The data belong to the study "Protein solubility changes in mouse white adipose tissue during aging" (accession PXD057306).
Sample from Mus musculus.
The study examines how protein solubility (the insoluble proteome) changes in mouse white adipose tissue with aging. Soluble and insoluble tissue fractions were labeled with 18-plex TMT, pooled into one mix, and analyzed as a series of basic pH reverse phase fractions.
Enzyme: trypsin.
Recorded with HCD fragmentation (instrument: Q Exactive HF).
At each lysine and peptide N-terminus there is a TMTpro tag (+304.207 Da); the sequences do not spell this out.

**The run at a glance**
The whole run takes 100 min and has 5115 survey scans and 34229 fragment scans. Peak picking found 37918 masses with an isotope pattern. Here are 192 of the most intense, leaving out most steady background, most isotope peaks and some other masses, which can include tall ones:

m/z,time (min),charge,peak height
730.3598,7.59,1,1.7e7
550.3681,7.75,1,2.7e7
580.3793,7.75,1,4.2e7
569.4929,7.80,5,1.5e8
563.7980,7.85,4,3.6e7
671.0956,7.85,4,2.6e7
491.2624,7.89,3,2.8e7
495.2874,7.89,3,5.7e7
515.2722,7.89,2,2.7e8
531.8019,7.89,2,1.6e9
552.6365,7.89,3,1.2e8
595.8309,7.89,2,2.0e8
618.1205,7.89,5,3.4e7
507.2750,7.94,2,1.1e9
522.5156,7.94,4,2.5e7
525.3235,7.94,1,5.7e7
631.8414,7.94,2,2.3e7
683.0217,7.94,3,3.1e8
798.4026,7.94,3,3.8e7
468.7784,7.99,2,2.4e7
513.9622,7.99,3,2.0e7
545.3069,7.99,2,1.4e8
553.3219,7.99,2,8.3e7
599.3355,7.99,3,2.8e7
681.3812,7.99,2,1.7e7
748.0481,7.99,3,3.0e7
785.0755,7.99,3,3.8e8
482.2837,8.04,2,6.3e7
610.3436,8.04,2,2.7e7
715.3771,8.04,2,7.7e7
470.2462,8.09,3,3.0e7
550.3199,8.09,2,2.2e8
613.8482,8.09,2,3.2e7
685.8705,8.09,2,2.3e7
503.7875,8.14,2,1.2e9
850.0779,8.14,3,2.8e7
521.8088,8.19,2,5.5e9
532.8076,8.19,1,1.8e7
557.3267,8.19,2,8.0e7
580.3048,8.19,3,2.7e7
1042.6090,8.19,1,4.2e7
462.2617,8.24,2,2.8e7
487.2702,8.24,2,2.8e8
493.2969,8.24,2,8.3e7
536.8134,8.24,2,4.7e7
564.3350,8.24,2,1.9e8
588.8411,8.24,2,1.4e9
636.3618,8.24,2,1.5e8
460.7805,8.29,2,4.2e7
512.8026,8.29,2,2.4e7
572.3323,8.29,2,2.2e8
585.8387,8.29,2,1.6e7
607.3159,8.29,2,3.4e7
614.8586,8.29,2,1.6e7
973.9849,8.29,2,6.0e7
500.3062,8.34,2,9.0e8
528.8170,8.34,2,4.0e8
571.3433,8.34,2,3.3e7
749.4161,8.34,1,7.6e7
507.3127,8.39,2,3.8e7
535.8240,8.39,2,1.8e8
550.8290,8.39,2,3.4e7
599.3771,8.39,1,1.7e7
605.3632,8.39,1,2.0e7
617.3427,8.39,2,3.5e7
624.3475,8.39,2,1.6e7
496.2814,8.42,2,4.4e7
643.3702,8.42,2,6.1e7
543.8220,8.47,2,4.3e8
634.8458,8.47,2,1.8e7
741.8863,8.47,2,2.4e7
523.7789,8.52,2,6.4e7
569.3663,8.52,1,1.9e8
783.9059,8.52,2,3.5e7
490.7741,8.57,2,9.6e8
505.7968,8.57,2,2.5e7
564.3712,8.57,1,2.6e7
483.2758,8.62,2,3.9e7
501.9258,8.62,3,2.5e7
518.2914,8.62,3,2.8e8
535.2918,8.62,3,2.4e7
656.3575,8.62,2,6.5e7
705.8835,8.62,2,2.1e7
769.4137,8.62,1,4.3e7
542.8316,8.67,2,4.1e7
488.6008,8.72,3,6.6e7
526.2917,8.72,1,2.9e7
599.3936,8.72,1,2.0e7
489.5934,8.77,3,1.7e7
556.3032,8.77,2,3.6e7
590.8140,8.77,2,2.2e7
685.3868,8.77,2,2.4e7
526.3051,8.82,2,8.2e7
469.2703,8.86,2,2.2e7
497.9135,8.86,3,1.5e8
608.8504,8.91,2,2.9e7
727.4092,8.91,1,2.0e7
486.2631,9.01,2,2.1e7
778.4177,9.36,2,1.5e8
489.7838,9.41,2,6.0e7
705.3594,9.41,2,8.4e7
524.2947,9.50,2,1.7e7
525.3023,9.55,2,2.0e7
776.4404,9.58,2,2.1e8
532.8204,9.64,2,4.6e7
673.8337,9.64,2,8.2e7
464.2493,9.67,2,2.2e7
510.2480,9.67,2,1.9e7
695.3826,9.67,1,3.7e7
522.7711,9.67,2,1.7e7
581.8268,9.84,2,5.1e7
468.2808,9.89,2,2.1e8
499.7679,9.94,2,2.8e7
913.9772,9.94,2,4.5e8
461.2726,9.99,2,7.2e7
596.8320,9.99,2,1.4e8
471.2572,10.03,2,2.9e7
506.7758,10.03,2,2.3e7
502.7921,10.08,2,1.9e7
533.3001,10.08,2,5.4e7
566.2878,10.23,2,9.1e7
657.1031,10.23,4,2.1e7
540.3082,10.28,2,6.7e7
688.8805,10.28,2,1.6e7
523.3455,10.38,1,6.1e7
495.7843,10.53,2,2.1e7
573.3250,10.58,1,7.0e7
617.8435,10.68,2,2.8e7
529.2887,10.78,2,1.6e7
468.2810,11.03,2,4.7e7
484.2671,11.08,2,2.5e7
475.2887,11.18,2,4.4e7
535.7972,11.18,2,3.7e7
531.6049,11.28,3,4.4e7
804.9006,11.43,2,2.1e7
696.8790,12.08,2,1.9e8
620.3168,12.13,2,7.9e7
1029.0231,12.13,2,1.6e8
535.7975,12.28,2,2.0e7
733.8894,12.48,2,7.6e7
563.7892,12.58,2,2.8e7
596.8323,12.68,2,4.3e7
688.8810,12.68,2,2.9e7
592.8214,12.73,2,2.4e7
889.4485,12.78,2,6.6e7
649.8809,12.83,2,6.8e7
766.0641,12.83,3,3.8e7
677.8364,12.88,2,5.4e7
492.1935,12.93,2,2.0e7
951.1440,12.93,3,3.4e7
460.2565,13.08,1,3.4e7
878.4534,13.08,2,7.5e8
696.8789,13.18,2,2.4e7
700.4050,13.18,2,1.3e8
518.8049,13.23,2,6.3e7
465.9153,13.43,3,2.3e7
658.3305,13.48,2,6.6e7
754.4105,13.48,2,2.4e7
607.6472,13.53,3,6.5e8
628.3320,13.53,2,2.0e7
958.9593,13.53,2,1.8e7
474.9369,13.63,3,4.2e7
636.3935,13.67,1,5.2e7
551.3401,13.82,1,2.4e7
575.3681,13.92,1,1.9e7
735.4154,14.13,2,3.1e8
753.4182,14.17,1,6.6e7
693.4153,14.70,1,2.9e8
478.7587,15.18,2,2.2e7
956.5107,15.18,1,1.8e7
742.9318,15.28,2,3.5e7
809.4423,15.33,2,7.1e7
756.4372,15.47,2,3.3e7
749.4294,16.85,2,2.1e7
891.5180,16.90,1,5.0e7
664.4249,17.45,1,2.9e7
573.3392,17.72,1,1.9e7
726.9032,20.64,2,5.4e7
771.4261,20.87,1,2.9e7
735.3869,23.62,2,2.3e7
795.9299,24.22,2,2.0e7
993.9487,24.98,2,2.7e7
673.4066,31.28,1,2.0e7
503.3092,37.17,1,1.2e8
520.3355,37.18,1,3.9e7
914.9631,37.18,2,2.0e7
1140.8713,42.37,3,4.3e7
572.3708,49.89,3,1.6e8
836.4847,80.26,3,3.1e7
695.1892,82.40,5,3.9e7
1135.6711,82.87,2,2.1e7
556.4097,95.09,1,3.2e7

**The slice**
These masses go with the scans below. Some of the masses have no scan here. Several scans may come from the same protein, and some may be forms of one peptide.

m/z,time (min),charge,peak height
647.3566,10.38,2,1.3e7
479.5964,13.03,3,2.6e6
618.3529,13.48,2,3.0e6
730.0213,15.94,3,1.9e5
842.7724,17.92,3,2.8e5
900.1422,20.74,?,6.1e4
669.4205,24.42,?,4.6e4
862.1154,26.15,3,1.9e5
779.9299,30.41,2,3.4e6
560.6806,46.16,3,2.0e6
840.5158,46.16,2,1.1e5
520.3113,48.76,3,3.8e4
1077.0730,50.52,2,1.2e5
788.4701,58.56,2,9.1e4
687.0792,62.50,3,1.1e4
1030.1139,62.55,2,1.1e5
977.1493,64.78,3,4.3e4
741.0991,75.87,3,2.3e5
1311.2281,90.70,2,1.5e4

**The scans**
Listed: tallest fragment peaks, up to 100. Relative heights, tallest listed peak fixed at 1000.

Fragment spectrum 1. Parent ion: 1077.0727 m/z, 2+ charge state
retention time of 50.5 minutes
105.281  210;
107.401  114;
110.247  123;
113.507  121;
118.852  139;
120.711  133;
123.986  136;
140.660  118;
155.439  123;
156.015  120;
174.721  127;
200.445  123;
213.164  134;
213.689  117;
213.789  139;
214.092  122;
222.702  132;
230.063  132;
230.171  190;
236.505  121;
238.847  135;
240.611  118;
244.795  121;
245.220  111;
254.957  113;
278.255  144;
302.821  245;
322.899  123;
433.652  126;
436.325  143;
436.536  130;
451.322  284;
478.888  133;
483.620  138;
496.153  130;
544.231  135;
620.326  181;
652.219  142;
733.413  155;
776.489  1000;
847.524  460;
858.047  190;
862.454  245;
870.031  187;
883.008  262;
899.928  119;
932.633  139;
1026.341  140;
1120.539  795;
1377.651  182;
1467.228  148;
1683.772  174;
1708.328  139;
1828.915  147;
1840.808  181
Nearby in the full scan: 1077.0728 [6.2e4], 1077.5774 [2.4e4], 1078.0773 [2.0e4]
Explained peaks:
ion	m/z
y1 +K	451.32
y4 +PVE	776.49
y5 +A	847.52
b3 +GEE	620.33
b4 +L	733.41
b5 +E	862.45
b7 +EE	1120.54
b9 +WA	1377.65
Possible sequences:
  GEELEEEWAPVEK (firm)

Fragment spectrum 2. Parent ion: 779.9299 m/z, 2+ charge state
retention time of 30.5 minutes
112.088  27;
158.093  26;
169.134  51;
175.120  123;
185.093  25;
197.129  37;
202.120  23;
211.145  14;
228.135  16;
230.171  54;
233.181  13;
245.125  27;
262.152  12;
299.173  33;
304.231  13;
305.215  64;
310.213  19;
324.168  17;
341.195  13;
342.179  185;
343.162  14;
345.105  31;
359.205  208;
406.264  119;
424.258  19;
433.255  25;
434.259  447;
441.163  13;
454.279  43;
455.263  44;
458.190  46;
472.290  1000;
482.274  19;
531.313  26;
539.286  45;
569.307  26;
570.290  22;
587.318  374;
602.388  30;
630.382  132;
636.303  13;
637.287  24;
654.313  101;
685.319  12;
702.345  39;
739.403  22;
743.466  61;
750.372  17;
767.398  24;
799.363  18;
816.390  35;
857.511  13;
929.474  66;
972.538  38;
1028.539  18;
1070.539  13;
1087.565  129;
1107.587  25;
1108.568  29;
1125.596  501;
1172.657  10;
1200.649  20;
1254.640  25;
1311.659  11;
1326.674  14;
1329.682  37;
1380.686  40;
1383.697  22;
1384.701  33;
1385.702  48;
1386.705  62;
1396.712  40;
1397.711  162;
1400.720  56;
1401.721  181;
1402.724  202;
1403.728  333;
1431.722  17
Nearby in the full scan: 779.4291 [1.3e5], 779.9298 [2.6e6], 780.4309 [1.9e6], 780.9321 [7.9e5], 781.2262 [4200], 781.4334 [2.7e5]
Explained peaks:
ion	m/z
y1 +R	175.12
y2 +S	262.15
y3 +P	359.21
y4 +L	472.29
y5 +D	587.32
y6 +D	702.35
y7 +N	816.39
y8 +L	929.47
y9 +V	1028.54
y10 +P	1125.60
b1 +E	434.26
b2 +P	531.31
b3 +V	630.38
b4 +L	743.47
b5 +N	857.51
b6 +D	972.54
b7 +D	1087.57
b8 +L	1200.65
y1-NH3	158.09
y2-NH3	245.13
y3-H2O	341.20
y3-NH3	342.18
y4-H2O	454.28
y4-NH3	455.26
y5-H2O	569.31
y5-NH3	570.29
y6-NH3	685.32
y6-NH3^2+	343.16
y7-NH3	799.36
y10-H2O	1107.59
y10-NH3	1108.57
b7-NH3	1070.54
a1	406.26
a3	602.39
a8	1172.66
int PV-CO	169.13
int PS	185.09
int PV	197.13
int LP	211.15
int LN	228.14
int PVL	310.21
int NDD	345.11
int PVLN	424.26
int LNDD	458.19
int PVLND	539.29
int PVLNDD	654.31
immonium R-NH3	112.09
whole tag	305.22
Possible sequences:
  EPVLNDDLPSR (firm)

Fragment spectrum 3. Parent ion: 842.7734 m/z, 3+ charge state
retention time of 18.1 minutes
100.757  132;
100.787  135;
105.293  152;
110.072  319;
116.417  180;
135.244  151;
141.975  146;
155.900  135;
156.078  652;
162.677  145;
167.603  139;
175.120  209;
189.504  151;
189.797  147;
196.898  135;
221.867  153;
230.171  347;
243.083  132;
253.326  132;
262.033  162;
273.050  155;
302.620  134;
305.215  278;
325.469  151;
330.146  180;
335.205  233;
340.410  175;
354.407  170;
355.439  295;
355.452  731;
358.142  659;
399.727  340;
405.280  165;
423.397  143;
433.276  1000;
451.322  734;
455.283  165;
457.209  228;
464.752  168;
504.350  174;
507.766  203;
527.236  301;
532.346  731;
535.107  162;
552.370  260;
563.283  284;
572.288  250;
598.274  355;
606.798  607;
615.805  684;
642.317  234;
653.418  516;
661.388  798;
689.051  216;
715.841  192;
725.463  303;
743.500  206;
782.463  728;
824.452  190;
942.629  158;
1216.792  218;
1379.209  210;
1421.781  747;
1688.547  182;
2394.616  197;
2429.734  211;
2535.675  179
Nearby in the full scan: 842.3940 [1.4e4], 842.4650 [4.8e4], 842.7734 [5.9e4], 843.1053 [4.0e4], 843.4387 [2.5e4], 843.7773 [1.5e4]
Explained peaks:
ion	m/z
y1 +K	451.32
y2 +T	552.37
y3 +T	653.42
y4 +E	782.46
b3 +GIG	532.35
b4^2+ +H	335.21
b5^2+ +E	399.73
b7^2+ +ES	507.77
b8^2+ +E	572.29
b9^2+ +S	615.81
b11^2+ +AE	715.84
b8-H2O^2+	563.28
b9-H2O^2+	606.80
b10-H2O^2+	642.32
a3	504.35
immonium H	110.07
whole tag	305.22
Possible sequences:
  GIGHEESESAESGAVETTK (firm)

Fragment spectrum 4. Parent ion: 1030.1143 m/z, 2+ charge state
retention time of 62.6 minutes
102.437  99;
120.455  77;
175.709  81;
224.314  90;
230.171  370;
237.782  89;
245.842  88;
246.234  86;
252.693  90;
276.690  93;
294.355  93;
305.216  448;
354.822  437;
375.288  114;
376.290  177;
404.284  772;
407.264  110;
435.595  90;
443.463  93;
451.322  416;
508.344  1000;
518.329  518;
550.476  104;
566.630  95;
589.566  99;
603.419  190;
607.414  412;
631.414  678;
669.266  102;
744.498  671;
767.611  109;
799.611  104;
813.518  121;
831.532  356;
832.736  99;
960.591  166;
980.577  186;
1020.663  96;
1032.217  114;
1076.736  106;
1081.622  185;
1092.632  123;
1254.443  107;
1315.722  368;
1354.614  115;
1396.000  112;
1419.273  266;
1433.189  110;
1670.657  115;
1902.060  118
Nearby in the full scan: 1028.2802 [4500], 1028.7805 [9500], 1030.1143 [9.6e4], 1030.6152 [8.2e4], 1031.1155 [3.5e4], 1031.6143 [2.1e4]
Explained peaks:
ion	m/z
y1 +K	451.32
y2 +G	508.34
y3 +V	607.41
y7	980.58
y8 +T	1081.62
y10 +SF	1315.72
b1 +V	404.28
b2 +N	518.33
b3 +L	631.41
b4 +L	744.50
b5 +S	831.53
b5-H2O	813.52
b6-H2O	960.59
a1	376.29
a3	603.42
whole tag	305.22
Possible sequences:
  VNLLSFTGSTQVGK (firm)

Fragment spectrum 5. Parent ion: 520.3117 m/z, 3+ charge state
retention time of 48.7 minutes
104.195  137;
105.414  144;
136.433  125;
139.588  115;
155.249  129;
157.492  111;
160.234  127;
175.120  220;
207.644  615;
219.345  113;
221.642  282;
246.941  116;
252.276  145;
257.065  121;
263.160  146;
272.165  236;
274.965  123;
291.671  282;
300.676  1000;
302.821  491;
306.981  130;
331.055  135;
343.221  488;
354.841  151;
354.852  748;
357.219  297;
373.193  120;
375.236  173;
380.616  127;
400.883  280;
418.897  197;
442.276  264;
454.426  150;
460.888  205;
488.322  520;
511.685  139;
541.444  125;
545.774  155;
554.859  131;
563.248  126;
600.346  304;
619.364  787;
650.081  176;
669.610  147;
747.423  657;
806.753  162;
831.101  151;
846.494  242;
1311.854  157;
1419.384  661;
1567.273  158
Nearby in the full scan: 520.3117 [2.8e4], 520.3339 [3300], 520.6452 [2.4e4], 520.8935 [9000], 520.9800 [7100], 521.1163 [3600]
Explained peaks:
ion	m/z
y1 +R	175.12
y3 +LS	375.24
y4 +L	488.32
y5 +M	619.36
y6 +Q	747.42
y7 +V	846.49
b1 +H	442.28
b1^2+	221.64
b2^2+ +T	272.17
b3 +G	600.35
b3^2+	300.68
b4^2+ +L	357.22
b2-H2O^2+	263.16
b3-H2O^2+	291.67
int QML	373.19
Possible sequences:
  HTGLVQMLLSR (firm)

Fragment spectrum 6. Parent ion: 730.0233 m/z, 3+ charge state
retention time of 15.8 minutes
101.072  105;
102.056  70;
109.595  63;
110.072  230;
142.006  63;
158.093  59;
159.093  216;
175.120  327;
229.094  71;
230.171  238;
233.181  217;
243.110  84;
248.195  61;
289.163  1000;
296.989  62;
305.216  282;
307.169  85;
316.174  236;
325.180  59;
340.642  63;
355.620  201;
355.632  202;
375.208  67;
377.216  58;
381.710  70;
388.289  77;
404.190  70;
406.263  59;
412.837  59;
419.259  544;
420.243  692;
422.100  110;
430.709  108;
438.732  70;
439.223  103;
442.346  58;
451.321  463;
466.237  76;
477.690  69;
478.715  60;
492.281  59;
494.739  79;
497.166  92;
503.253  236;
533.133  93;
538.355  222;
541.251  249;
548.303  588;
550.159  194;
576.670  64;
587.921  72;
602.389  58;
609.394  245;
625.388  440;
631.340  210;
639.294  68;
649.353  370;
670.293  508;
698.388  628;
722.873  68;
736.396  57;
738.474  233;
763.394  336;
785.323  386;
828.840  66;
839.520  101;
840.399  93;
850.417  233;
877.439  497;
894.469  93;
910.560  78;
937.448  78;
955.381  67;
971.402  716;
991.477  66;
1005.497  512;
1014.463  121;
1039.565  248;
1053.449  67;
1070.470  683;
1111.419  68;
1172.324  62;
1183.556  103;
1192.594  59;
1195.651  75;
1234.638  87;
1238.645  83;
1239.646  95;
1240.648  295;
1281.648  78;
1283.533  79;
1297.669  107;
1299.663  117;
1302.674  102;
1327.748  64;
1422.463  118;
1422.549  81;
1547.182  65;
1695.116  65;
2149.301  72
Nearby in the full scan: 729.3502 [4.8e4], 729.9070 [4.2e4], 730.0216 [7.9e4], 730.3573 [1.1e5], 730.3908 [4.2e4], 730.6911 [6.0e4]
Explained peaks:
ion	m/z
y1 +R	175.12
y2 +N	289.16
y3 +D	404.19
y4 +H	541.25
y5 +E	670.29
y6 +D	785.32
y7 +W	971.40
y8 +V	1070.47
y9 +I	1183.56
b1 +N	419.26
b2 +E	548.30
b3 +T	649.35
b4 +N	763.39
b5 +N	877.44
b6 +Q	1005.50
y1-NH3	158.09
y7-NH3^2+	477.69
y8-NH3	1053.45
b3-H2O	631.34
int NN	229.09
int NQ	243.11
int DEHD	497.17
immonium Q	101.07
immonium E	102.06
immonium H	110.07
immonium W	159.09
whole tag	305.22
Possible sequences:
  NETNNQIVWDEHDNR (firm)

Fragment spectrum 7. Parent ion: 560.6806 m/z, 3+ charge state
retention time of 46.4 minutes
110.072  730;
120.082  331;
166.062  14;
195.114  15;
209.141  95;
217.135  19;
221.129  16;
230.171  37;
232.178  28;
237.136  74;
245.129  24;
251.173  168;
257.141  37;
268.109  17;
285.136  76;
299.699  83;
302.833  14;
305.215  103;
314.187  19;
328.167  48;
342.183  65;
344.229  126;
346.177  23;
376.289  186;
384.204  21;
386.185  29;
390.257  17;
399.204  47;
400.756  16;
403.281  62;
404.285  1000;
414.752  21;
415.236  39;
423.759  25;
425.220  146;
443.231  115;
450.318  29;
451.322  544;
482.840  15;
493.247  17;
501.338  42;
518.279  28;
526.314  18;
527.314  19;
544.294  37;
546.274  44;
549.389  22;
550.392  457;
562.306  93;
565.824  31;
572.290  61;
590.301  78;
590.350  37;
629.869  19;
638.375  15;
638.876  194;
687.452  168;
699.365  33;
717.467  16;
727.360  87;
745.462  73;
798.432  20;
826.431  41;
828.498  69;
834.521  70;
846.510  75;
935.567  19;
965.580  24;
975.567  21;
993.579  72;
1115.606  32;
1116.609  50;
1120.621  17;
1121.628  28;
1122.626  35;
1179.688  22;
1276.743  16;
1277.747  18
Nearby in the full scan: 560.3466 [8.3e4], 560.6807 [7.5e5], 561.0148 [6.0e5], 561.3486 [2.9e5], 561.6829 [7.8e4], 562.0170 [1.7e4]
Explained peaks:
ion	m/z
y1 +K	451.32
y2 +V	550.39
y3 +H	687.45
y3^2+	344.23
y4 +F	834.52
y5 +T	935.57
y7 +PF	1179.69
y7^2+	590.35
y8 +P	1276.74
y8^2+	638.88
b1 +V	404.29
b2 +P	501.34
b4 +PF	745.46
b5 +T	846.51
b6 +F	993.58
b7^2+ +H	565.82
y8-H2O^2+	629.87
b5-H2O	828.50
b6-H2O	975.57
a1	376.29
a4	717.47
a6	965.58
int PP	195.11
int HV-CO	209.14
int PF-CO	217.14
int HV	237.14
int PF	245.13
int FH-CO	257.14
int FH	285.14
int PFT-H2O	328.17
int PPF	342.18
int PFT	346.18
int FHV	384.20
int TFH	386.19
int PPFT	443.23
int PFTF	493.25
int PPFTF	590.30
int PPFTFH	727.36
immonium H	110.07
immonium F	120.08
whole tag	305.22
y8 13C	1277.75
Possible sequences:
  VPPFTFHVK (firm)

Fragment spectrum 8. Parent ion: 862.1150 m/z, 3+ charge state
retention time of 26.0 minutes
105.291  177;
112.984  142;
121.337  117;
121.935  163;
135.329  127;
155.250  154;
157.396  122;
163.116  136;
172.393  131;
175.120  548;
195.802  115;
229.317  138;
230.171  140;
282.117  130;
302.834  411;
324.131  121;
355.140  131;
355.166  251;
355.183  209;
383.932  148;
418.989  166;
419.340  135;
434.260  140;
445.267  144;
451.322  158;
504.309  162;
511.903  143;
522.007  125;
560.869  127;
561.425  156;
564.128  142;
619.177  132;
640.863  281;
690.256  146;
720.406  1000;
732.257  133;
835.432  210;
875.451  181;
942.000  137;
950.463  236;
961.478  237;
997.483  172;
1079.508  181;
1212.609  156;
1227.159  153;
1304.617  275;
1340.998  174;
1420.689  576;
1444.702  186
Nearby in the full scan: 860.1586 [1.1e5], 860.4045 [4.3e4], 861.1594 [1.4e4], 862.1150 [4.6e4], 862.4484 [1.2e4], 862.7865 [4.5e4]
Explained peaks:
ion	m/z
y1 +R	175.12
y6	720.41
y7 +D	835.43
y8 +D	950.46
y9 +E	1079.51
y11 +PQ	1304.62
b1 +E	434.26
b6^2+	640.86
b10^2+	875.45
b12^2+ +DG	961.48
int PQE	355.17
Possible sequences:
  EGKDQNPQEDDGVFIER (firm)

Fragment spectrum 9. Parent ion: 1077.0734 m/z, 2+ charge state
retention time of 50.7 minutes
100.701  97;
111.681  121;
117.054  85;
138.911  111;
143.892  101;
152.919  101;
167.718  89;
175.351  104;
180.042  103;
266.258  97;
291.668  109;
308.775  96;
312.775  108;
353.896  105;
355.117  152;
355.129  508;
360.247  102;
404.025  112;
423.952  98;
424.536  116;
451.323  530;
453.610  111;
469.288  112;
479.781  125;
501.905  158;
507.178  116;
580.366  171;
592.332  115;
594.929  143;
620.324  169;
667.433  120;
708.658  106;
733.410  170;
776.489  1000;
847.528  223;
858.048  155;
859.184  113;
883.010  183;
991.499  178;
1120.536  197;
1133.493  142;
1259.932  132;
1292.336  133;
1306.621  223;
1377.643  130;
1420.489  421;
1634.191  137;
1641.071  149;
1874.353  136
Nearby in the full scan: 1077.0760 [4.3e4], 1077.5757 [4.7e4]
Same precursor as scan 1 and at about the same time. Recurring here: scan 1's b3, b4, b7, y1, y4 and y5.
Explained peaks:
ion	m/z
y1 +K	451.32
y2 +E	580.37
y4 +PV	776.49
y5 +A	847.53
b3 +GEE	620.32
b4 +L	733.41
b6 +EE	991.50
b7 +E	1120.54
b8 +W	1306.62
a3	592.33
Possible sequences:
  GEELEEEWAPVEK (firm)

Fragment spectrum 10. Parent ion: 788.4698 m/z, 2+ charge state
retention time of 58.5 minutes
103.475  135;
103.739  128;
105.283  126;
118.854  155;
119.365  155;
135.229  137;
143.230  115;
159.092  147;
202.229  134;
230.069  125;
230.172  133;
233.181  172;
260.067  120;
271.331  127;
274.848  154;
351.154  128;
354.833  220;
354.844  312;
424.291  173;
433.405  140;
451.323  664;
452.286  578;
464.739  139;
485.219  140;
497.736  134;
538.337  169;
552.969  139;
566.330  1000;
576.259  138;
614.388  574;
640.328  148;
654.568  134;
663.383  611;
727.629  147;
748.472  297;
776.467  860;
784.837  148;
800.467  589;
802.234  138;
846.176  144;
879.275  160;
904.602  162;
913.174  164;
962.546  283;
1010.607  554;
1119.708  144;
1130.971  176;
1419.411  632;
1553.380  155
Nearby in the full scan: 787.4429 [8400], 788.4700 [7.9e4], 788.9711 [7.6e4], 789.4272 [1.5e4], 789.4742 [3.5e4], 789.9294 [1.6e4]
Explained peaks:
ion	m/z
y1 +K	451.32
y2 +Y	614.39
y3 +W	800.47
y5 +PL	1010.61
b1 +F	452.29
b2 +N	566.33
b3 +P	663.38
b4 +L	776.47
b5 +W	962.55
a1	424.29
a2	538.34
a4	748.47
immonium W	159.09
Possible sequences:
  FNPLWYK (firm)

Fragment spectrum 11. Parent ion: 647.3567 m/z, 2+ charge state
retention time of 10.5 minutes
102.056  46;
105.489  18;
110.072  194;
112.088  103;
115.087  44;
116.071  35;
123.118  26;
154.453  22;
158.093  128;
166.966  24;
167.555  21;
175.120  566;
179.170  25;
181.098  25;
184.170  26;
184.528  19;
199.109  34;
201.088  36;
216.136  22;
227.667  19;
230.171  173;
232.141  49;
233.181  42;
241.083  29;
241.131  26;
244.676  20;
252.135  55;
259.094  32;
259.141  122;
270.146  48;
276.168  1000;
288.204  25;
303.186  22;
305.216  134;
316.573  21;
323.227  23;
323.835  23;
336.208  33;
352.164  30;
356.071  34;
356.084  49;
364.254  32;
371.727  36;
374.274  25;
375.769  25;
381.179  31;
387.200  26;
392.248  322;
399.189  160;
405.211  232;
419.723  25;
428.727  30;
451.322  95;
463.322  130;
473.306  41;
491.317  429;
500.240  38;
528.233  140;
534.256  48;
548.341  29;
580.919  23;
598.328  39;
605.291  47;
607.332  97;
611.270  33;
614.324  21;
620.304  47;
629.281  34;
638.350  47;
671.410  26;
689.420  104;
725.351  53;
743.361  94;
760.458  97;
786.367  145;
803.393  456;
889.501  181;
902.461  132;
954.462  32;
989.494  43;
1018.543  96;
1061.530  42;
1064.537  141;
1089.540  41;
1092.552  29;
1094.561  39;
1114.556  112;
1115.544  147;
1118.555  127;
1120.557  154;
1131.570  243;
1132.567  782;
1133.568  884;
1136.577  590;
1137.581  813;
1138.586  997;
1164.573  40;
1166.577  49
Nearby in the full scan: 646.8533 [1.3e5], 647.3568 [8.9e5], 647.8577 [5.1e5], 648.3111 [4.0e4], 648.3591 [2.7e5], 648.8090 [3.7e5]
Explained peaks:
ion	m/z
y1 +R	175.12
y2 +T	276.17
y3 +E	405.21
y4 +E	534.26
y5 +A	605.29
y7 +PT	803.39
y8 +V	902.46
b1 +S	392.25
b2 +V	491.32
b4 +PT	689.42
b5 +A	760.46
b6 +E	889.50
b7 +E	1018.54
y1-NH3	158.09
y2-NH3	259.14
y3-H2O	387.20
y7-NH3	786.37
b2-H2O	473.31
b4-H2O	671.41
a1	364.25
a2	463.32
prec-H2O^2+	638.35
int PTA-H2O	252.14
int PTA	270.15
int PTAE	399.19
int PTAEE	528.23
int PTAEET	629.28
immonium E	102.06
immonium R-NH3	112.09
whole tag	305.22
Possible sequences:
  SVPTAEETR (firm)

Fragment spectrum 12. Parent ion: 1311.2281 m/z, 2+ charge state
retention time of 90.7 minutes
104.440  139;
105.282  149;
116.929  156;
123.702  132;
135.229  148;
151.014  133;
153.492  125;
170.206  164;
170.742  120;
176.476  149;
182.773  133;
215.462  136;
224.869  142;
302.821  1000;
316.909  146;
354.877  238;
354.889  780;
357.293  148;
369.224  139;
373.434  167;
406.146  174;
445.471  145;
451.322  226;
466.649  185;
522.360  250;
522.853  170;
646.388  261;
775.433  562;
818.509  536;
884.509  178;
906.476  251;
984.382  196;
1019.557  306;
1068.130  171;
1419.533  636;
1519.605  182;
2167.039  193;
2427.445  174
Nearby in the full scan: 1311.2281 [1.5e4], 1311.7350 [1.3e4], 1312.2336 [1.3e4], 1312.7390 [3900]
Explained peaks:
ion	m/z
y1 +K	451.32
y2 +A	522.36
y5 +PQA	818.51
b3 +NNL	646.39
b4 +E	775.43
b5 +M	906.48
b6 +L	1019.56
Possible sequences:
  NNLEMLWLWGELPQAAK (good)

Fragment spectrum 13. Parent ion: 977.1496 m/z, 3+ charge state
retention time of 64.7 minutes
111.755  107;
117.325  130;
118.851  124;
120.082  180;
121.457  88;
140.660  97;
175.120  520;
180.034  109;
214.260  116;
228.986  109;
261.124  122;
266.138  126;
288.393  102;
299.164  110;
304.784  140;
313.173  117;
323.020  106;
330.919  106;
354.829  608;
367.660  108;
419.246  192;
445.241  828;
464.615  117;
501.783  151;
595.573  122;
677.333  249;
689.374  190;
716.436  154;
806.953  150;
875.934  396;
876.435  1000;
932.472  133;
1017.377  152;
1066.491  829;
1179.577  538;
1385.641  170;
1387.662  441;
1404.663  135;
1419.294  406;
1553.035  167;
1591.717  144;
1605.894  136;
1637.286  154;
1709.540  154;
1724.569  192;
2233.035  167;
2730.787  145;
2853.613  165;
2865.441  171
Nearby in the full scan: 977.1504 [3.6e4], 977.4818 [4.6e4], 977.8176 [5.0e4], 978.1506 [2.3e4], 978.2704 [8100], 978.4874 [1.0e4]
Explained peaks:
ion	m/z
y1 +R	175.12
y3 +IM	419.25
y5 +EE	677.33
y8 +PYE	1066.49
y9 +L	1179.58
b5^2+	445.24
b6^2+ +L	501.78
b9^2+ +VFE	689.37
b12^2+ +EED	875.93
b13^2+ +L	932.47
y4-NH3^2+	266.14
immonium F	120.08
Possible sequences:
  SERPDLVFEEEDLPYEEEIMR (good)

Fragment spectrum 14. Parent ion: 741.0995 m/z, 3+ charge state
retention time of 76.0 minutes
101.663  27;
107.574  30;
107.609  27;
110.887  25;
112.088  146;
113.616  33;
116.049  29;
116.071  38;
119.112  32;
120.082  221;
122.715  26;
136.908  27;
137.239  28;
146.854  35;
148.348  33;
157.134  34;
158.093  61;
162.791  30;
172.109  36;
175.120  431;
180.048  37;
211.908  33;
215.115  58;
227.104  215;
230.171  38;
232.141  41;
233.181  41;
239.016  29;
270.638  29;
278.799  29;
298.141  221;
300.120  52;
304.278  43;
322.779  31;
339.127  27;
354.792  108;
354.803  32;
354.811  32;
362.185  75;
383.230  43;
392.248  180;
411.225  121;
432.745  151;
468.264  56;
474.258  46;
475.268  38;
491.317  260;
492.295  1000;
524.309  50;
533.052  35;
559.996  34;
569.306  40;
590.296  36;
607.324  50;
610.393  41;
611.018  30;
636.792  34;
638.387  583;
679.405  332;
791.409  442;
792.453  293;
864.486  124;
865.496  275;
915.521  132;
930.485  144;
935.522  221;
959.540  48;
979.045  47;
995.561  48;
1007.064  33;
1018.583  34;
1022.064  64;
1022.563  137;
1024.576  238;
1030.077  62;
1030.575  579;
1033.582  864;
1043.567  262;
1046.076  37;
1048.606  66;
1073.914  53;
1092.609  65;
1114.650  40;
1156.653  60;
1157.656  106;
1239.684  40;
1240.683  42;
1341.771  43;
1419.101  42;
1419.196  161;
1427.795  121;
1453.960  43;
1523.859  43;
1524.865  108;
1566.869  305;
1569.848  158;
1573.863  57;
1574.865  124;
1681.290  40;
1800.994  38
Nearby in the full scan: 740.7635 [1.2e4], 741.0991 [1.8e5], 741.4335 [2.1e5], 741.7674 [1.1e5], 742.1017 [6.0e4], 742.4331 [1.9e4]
Explained peaks:
ion	m/z
y1 +R	175.12
y2 +G	232.14
y4 +IF	492.30
y5 +D	607.32
y7 +PS	791.41
y8^2+ +R	474.26
y12^2+	679.41
y14^2+ +PE	792.45
y16^2+ +VF	915.52
b1 +S	392.25
b2 +V	491.32
b3 +F	638.39
b5 +PE	864.49
b6 +A	935.52
b7 +I	1048.61
b13^2+	865.50
y1-NH3	158.09
y2-NH3	215.12
y3-NH3	362.19
y4-NH3	475.27
y5-NH3	590.30
y8-NH3	930.49
y9-NH3	1043.57
y10-NH3	1156.65
y14-NH3	1566.87
a3	610.39
int PE	227.10
int PEA	298.14
int PSD	300.12
int PEAI	411.23
int PEAII	524.31
immonium R-NH3	112.09
immonium F	120.08
Possible sequences:
  SVFPEAIIIRPSDIFGR (firm)

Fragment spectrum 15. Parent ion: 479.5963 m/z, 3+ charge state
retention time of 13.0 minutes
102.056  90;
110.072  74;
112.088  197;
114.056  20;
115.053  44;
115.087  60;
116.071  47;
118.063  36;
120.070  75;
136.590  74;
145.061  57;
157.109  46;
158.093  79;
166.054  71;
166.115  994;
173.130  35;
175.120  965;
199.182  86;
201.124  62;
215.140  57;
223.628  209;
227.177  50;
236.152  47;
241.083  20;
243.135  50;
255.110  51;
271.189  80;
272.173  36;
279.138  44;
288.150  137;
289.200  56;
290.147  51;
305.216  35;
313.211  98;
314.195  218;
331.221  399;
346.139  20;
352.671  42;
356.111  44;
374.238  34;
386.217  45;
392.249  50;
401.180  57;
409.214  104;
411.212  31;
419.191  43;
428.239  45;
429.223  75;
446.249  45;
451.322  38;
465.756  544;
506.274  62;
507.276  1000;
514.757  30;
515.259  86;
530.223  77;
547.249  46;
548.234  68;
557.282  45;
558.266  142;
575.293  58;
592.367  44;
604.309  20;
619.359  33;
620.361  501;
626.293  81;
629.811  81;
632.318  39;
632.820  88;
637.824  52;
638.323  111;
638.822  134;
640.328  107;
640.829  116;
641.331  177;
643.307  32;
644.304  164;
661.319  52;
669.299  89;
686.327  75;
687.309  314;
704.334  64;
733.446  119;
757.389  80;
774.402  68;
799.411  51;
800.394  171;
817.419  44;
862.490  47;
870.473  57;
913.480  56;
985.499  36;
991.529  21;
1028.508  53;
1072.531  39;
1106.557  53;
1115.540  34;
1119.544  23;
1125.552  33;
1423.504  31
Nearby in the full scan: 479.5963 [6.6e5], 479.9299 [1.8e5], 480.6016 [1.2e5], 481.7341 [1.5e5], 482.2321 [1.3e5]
Explained peaks:
ion	m/z
y1 +R	175.12
y2 +R	331.22
y2^2+	166.12
y3 +D	446.25
y3^2+	223.63
y4 +E	575.29
y4^2+	288.15
y5 +E	704.33
y5^2+	352.67
y6 +L	817.42
y6^2+	409.21
y7^2+ +L	465.76
b1 +S	392.25
b2 +D	507.28
b3 +L	620.36
b4 +L	733.45
b5 +E	862.49
b6 +E	991.53
b7 +D	1106.56
y1-H2O	157.11
y1-NH3	158.09
y2-H2O	313.21
y2-NH3	314.20
y3-H2O	428.24
y3-NH3	429.22
y4-H2O	557.28
y4-NH3	558.27
y5-H2O	686.33
y5-NH3	687.31
y6-H2O	799.41
y6-NH3	800.39
y7-NH3	913.48
y8-NH3	1028.51
y8-NH3^2+	514.76
a3	592.37
int LL-CO	199.18
int LE-CO	215.14
int LL	227.18
int LE	243.14
int EDR	401.18
int EEDR	530.22
immonium E	102.06
immonium R-NH3	112.09
whole tag	305.22
Possible sequences:
  SDLLEEDRR (firm)

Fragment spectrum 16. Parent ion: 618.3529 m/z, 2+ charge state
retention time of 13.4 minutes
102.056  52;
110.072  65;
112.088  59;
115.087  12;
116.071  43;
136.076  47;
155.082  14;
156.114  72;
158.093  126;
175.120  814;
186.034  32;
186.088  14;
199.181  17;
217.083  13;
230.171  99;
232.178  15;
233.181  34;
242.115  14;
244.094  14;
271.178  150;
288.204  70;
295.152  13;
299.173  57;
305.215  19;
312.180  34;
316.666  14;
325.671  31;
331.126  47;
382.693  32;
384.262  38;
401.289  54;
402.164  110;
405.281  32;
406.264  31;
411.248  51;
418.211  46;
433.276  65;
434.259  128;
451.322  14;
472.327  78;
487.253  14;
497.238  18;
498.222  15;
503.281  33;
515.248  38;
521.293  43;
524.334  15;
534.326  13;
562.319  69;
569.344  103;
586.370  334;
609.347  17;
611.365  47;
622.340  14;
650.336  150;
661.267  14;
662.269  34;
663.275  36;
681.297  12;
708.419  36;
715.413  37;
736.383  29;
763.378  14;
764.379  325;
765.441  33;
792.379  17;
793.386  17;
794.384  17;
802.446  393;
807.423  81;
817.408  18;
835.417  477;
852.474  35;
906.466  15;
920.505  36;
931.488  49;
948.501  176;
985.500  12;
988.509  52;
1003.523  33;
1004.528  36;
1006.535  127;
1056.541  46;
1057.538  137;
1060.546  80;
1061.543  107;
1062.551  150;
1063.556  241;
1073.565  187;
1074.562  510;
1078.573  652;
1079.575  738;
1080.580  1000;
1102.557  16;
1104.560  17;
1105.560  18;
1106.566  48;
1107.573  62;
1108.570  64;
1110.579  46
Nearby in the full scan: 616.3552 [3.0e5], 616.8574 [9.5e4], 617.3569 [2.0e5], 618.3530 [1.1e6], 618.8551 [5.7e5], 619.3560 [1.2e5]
Explained peaks:
ion	m/z
y1 +R	175.12
y2 +I	288.20
y3 +I	401.29
y4 +A	472.33
y5 +N	586.37
y6 +E	715.41
y7 +S	802.45
b1 +E	434.26
b2 +S	521.29
b3 +E	650.34
b4 +N	764.38
b5 +A	835.42
b6 +I	948.50
y1-NH3	158.09
y2-NH3	271.18
y3-NH3	384.26
y5-NH3	569.34
b2-H2O	503.28
b5-H2O	817.41
a1	406.26
a3	622.34
a4	736.38
a5	807.42
a6	920.51
prec-H2O^2+	609.35
int NAI	299.17
int SEN	331.13
int SENA	402.16
immonium E	102.06
immonium R-NH3	112.09
whole tag	305.22
Possible sequences:
  ESENAIIR (firm)

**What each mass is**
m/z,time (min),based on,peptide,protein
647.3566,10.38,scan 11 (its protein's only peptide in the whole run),SVPTAEETR,Serpinf2 (rests on one peptide)
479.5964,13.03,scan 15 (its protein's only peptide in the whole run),SDLLEEDRR,Rab24 (rests on one peptide)
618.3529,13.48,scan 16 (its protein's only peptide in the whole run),ESENAIIR,Sfr1 (rests on one peptide)
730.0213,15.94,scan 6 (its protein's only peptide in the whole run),NETNNQIVWDEHDNR,Tekt2 (rests on one peptide)
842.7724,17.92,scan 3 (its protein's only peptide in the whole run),GIGHEESESAESGAVETTK,Gm12250 (rests on one peptide)
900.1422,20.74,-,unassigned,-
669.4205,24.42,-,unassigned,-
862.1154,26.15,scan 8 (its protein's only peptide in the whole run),EGKDQNPQEDDGVFIER,Trim56 (rests on one peptide)
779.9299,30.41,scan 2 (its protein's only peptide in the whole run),EPVLNDDLPSR,Fmo2 (rests on one peptide)
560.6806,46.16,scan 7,VPPFTFHVK,Cavin1
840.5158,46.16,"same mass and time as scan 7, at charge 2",VPPFTFHVK,Cavin1
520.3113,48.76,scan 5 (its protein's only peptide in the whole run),HTGLVQMLLSR,Rnasel (rests on one peptide)
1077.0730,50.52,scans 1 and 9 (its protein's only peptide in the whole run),GEELEEEWAPVEK,Aebp1 (rests on one peptide)
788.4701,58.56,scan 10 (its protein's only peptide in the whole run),FNPLWYK,Enpp1 (rests on one peptide)
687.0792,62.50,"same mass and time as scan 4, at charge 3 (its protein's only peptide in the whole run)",VNLLSFTGSTQVGK,Aldh7a1 (rests on one peptide)
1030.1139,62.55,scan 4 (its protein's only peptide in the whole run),VNLLSFTGSTQVGK,Aldh7a1 (rests on one peptide)
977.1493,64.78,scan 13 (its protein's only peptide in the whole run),SERPDLVFEEEDLPYEEEIMR,Xab2 (rests on one peptide)
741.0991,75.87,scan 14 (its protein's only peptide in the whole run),SVFPEAIIIRPSDIFGR,Ndufa9 (rests on one peptide)
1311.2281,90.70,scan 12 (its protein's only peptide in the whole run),NNLEMLWLWGELPQAAK,Lpin1 (rests on one peptide)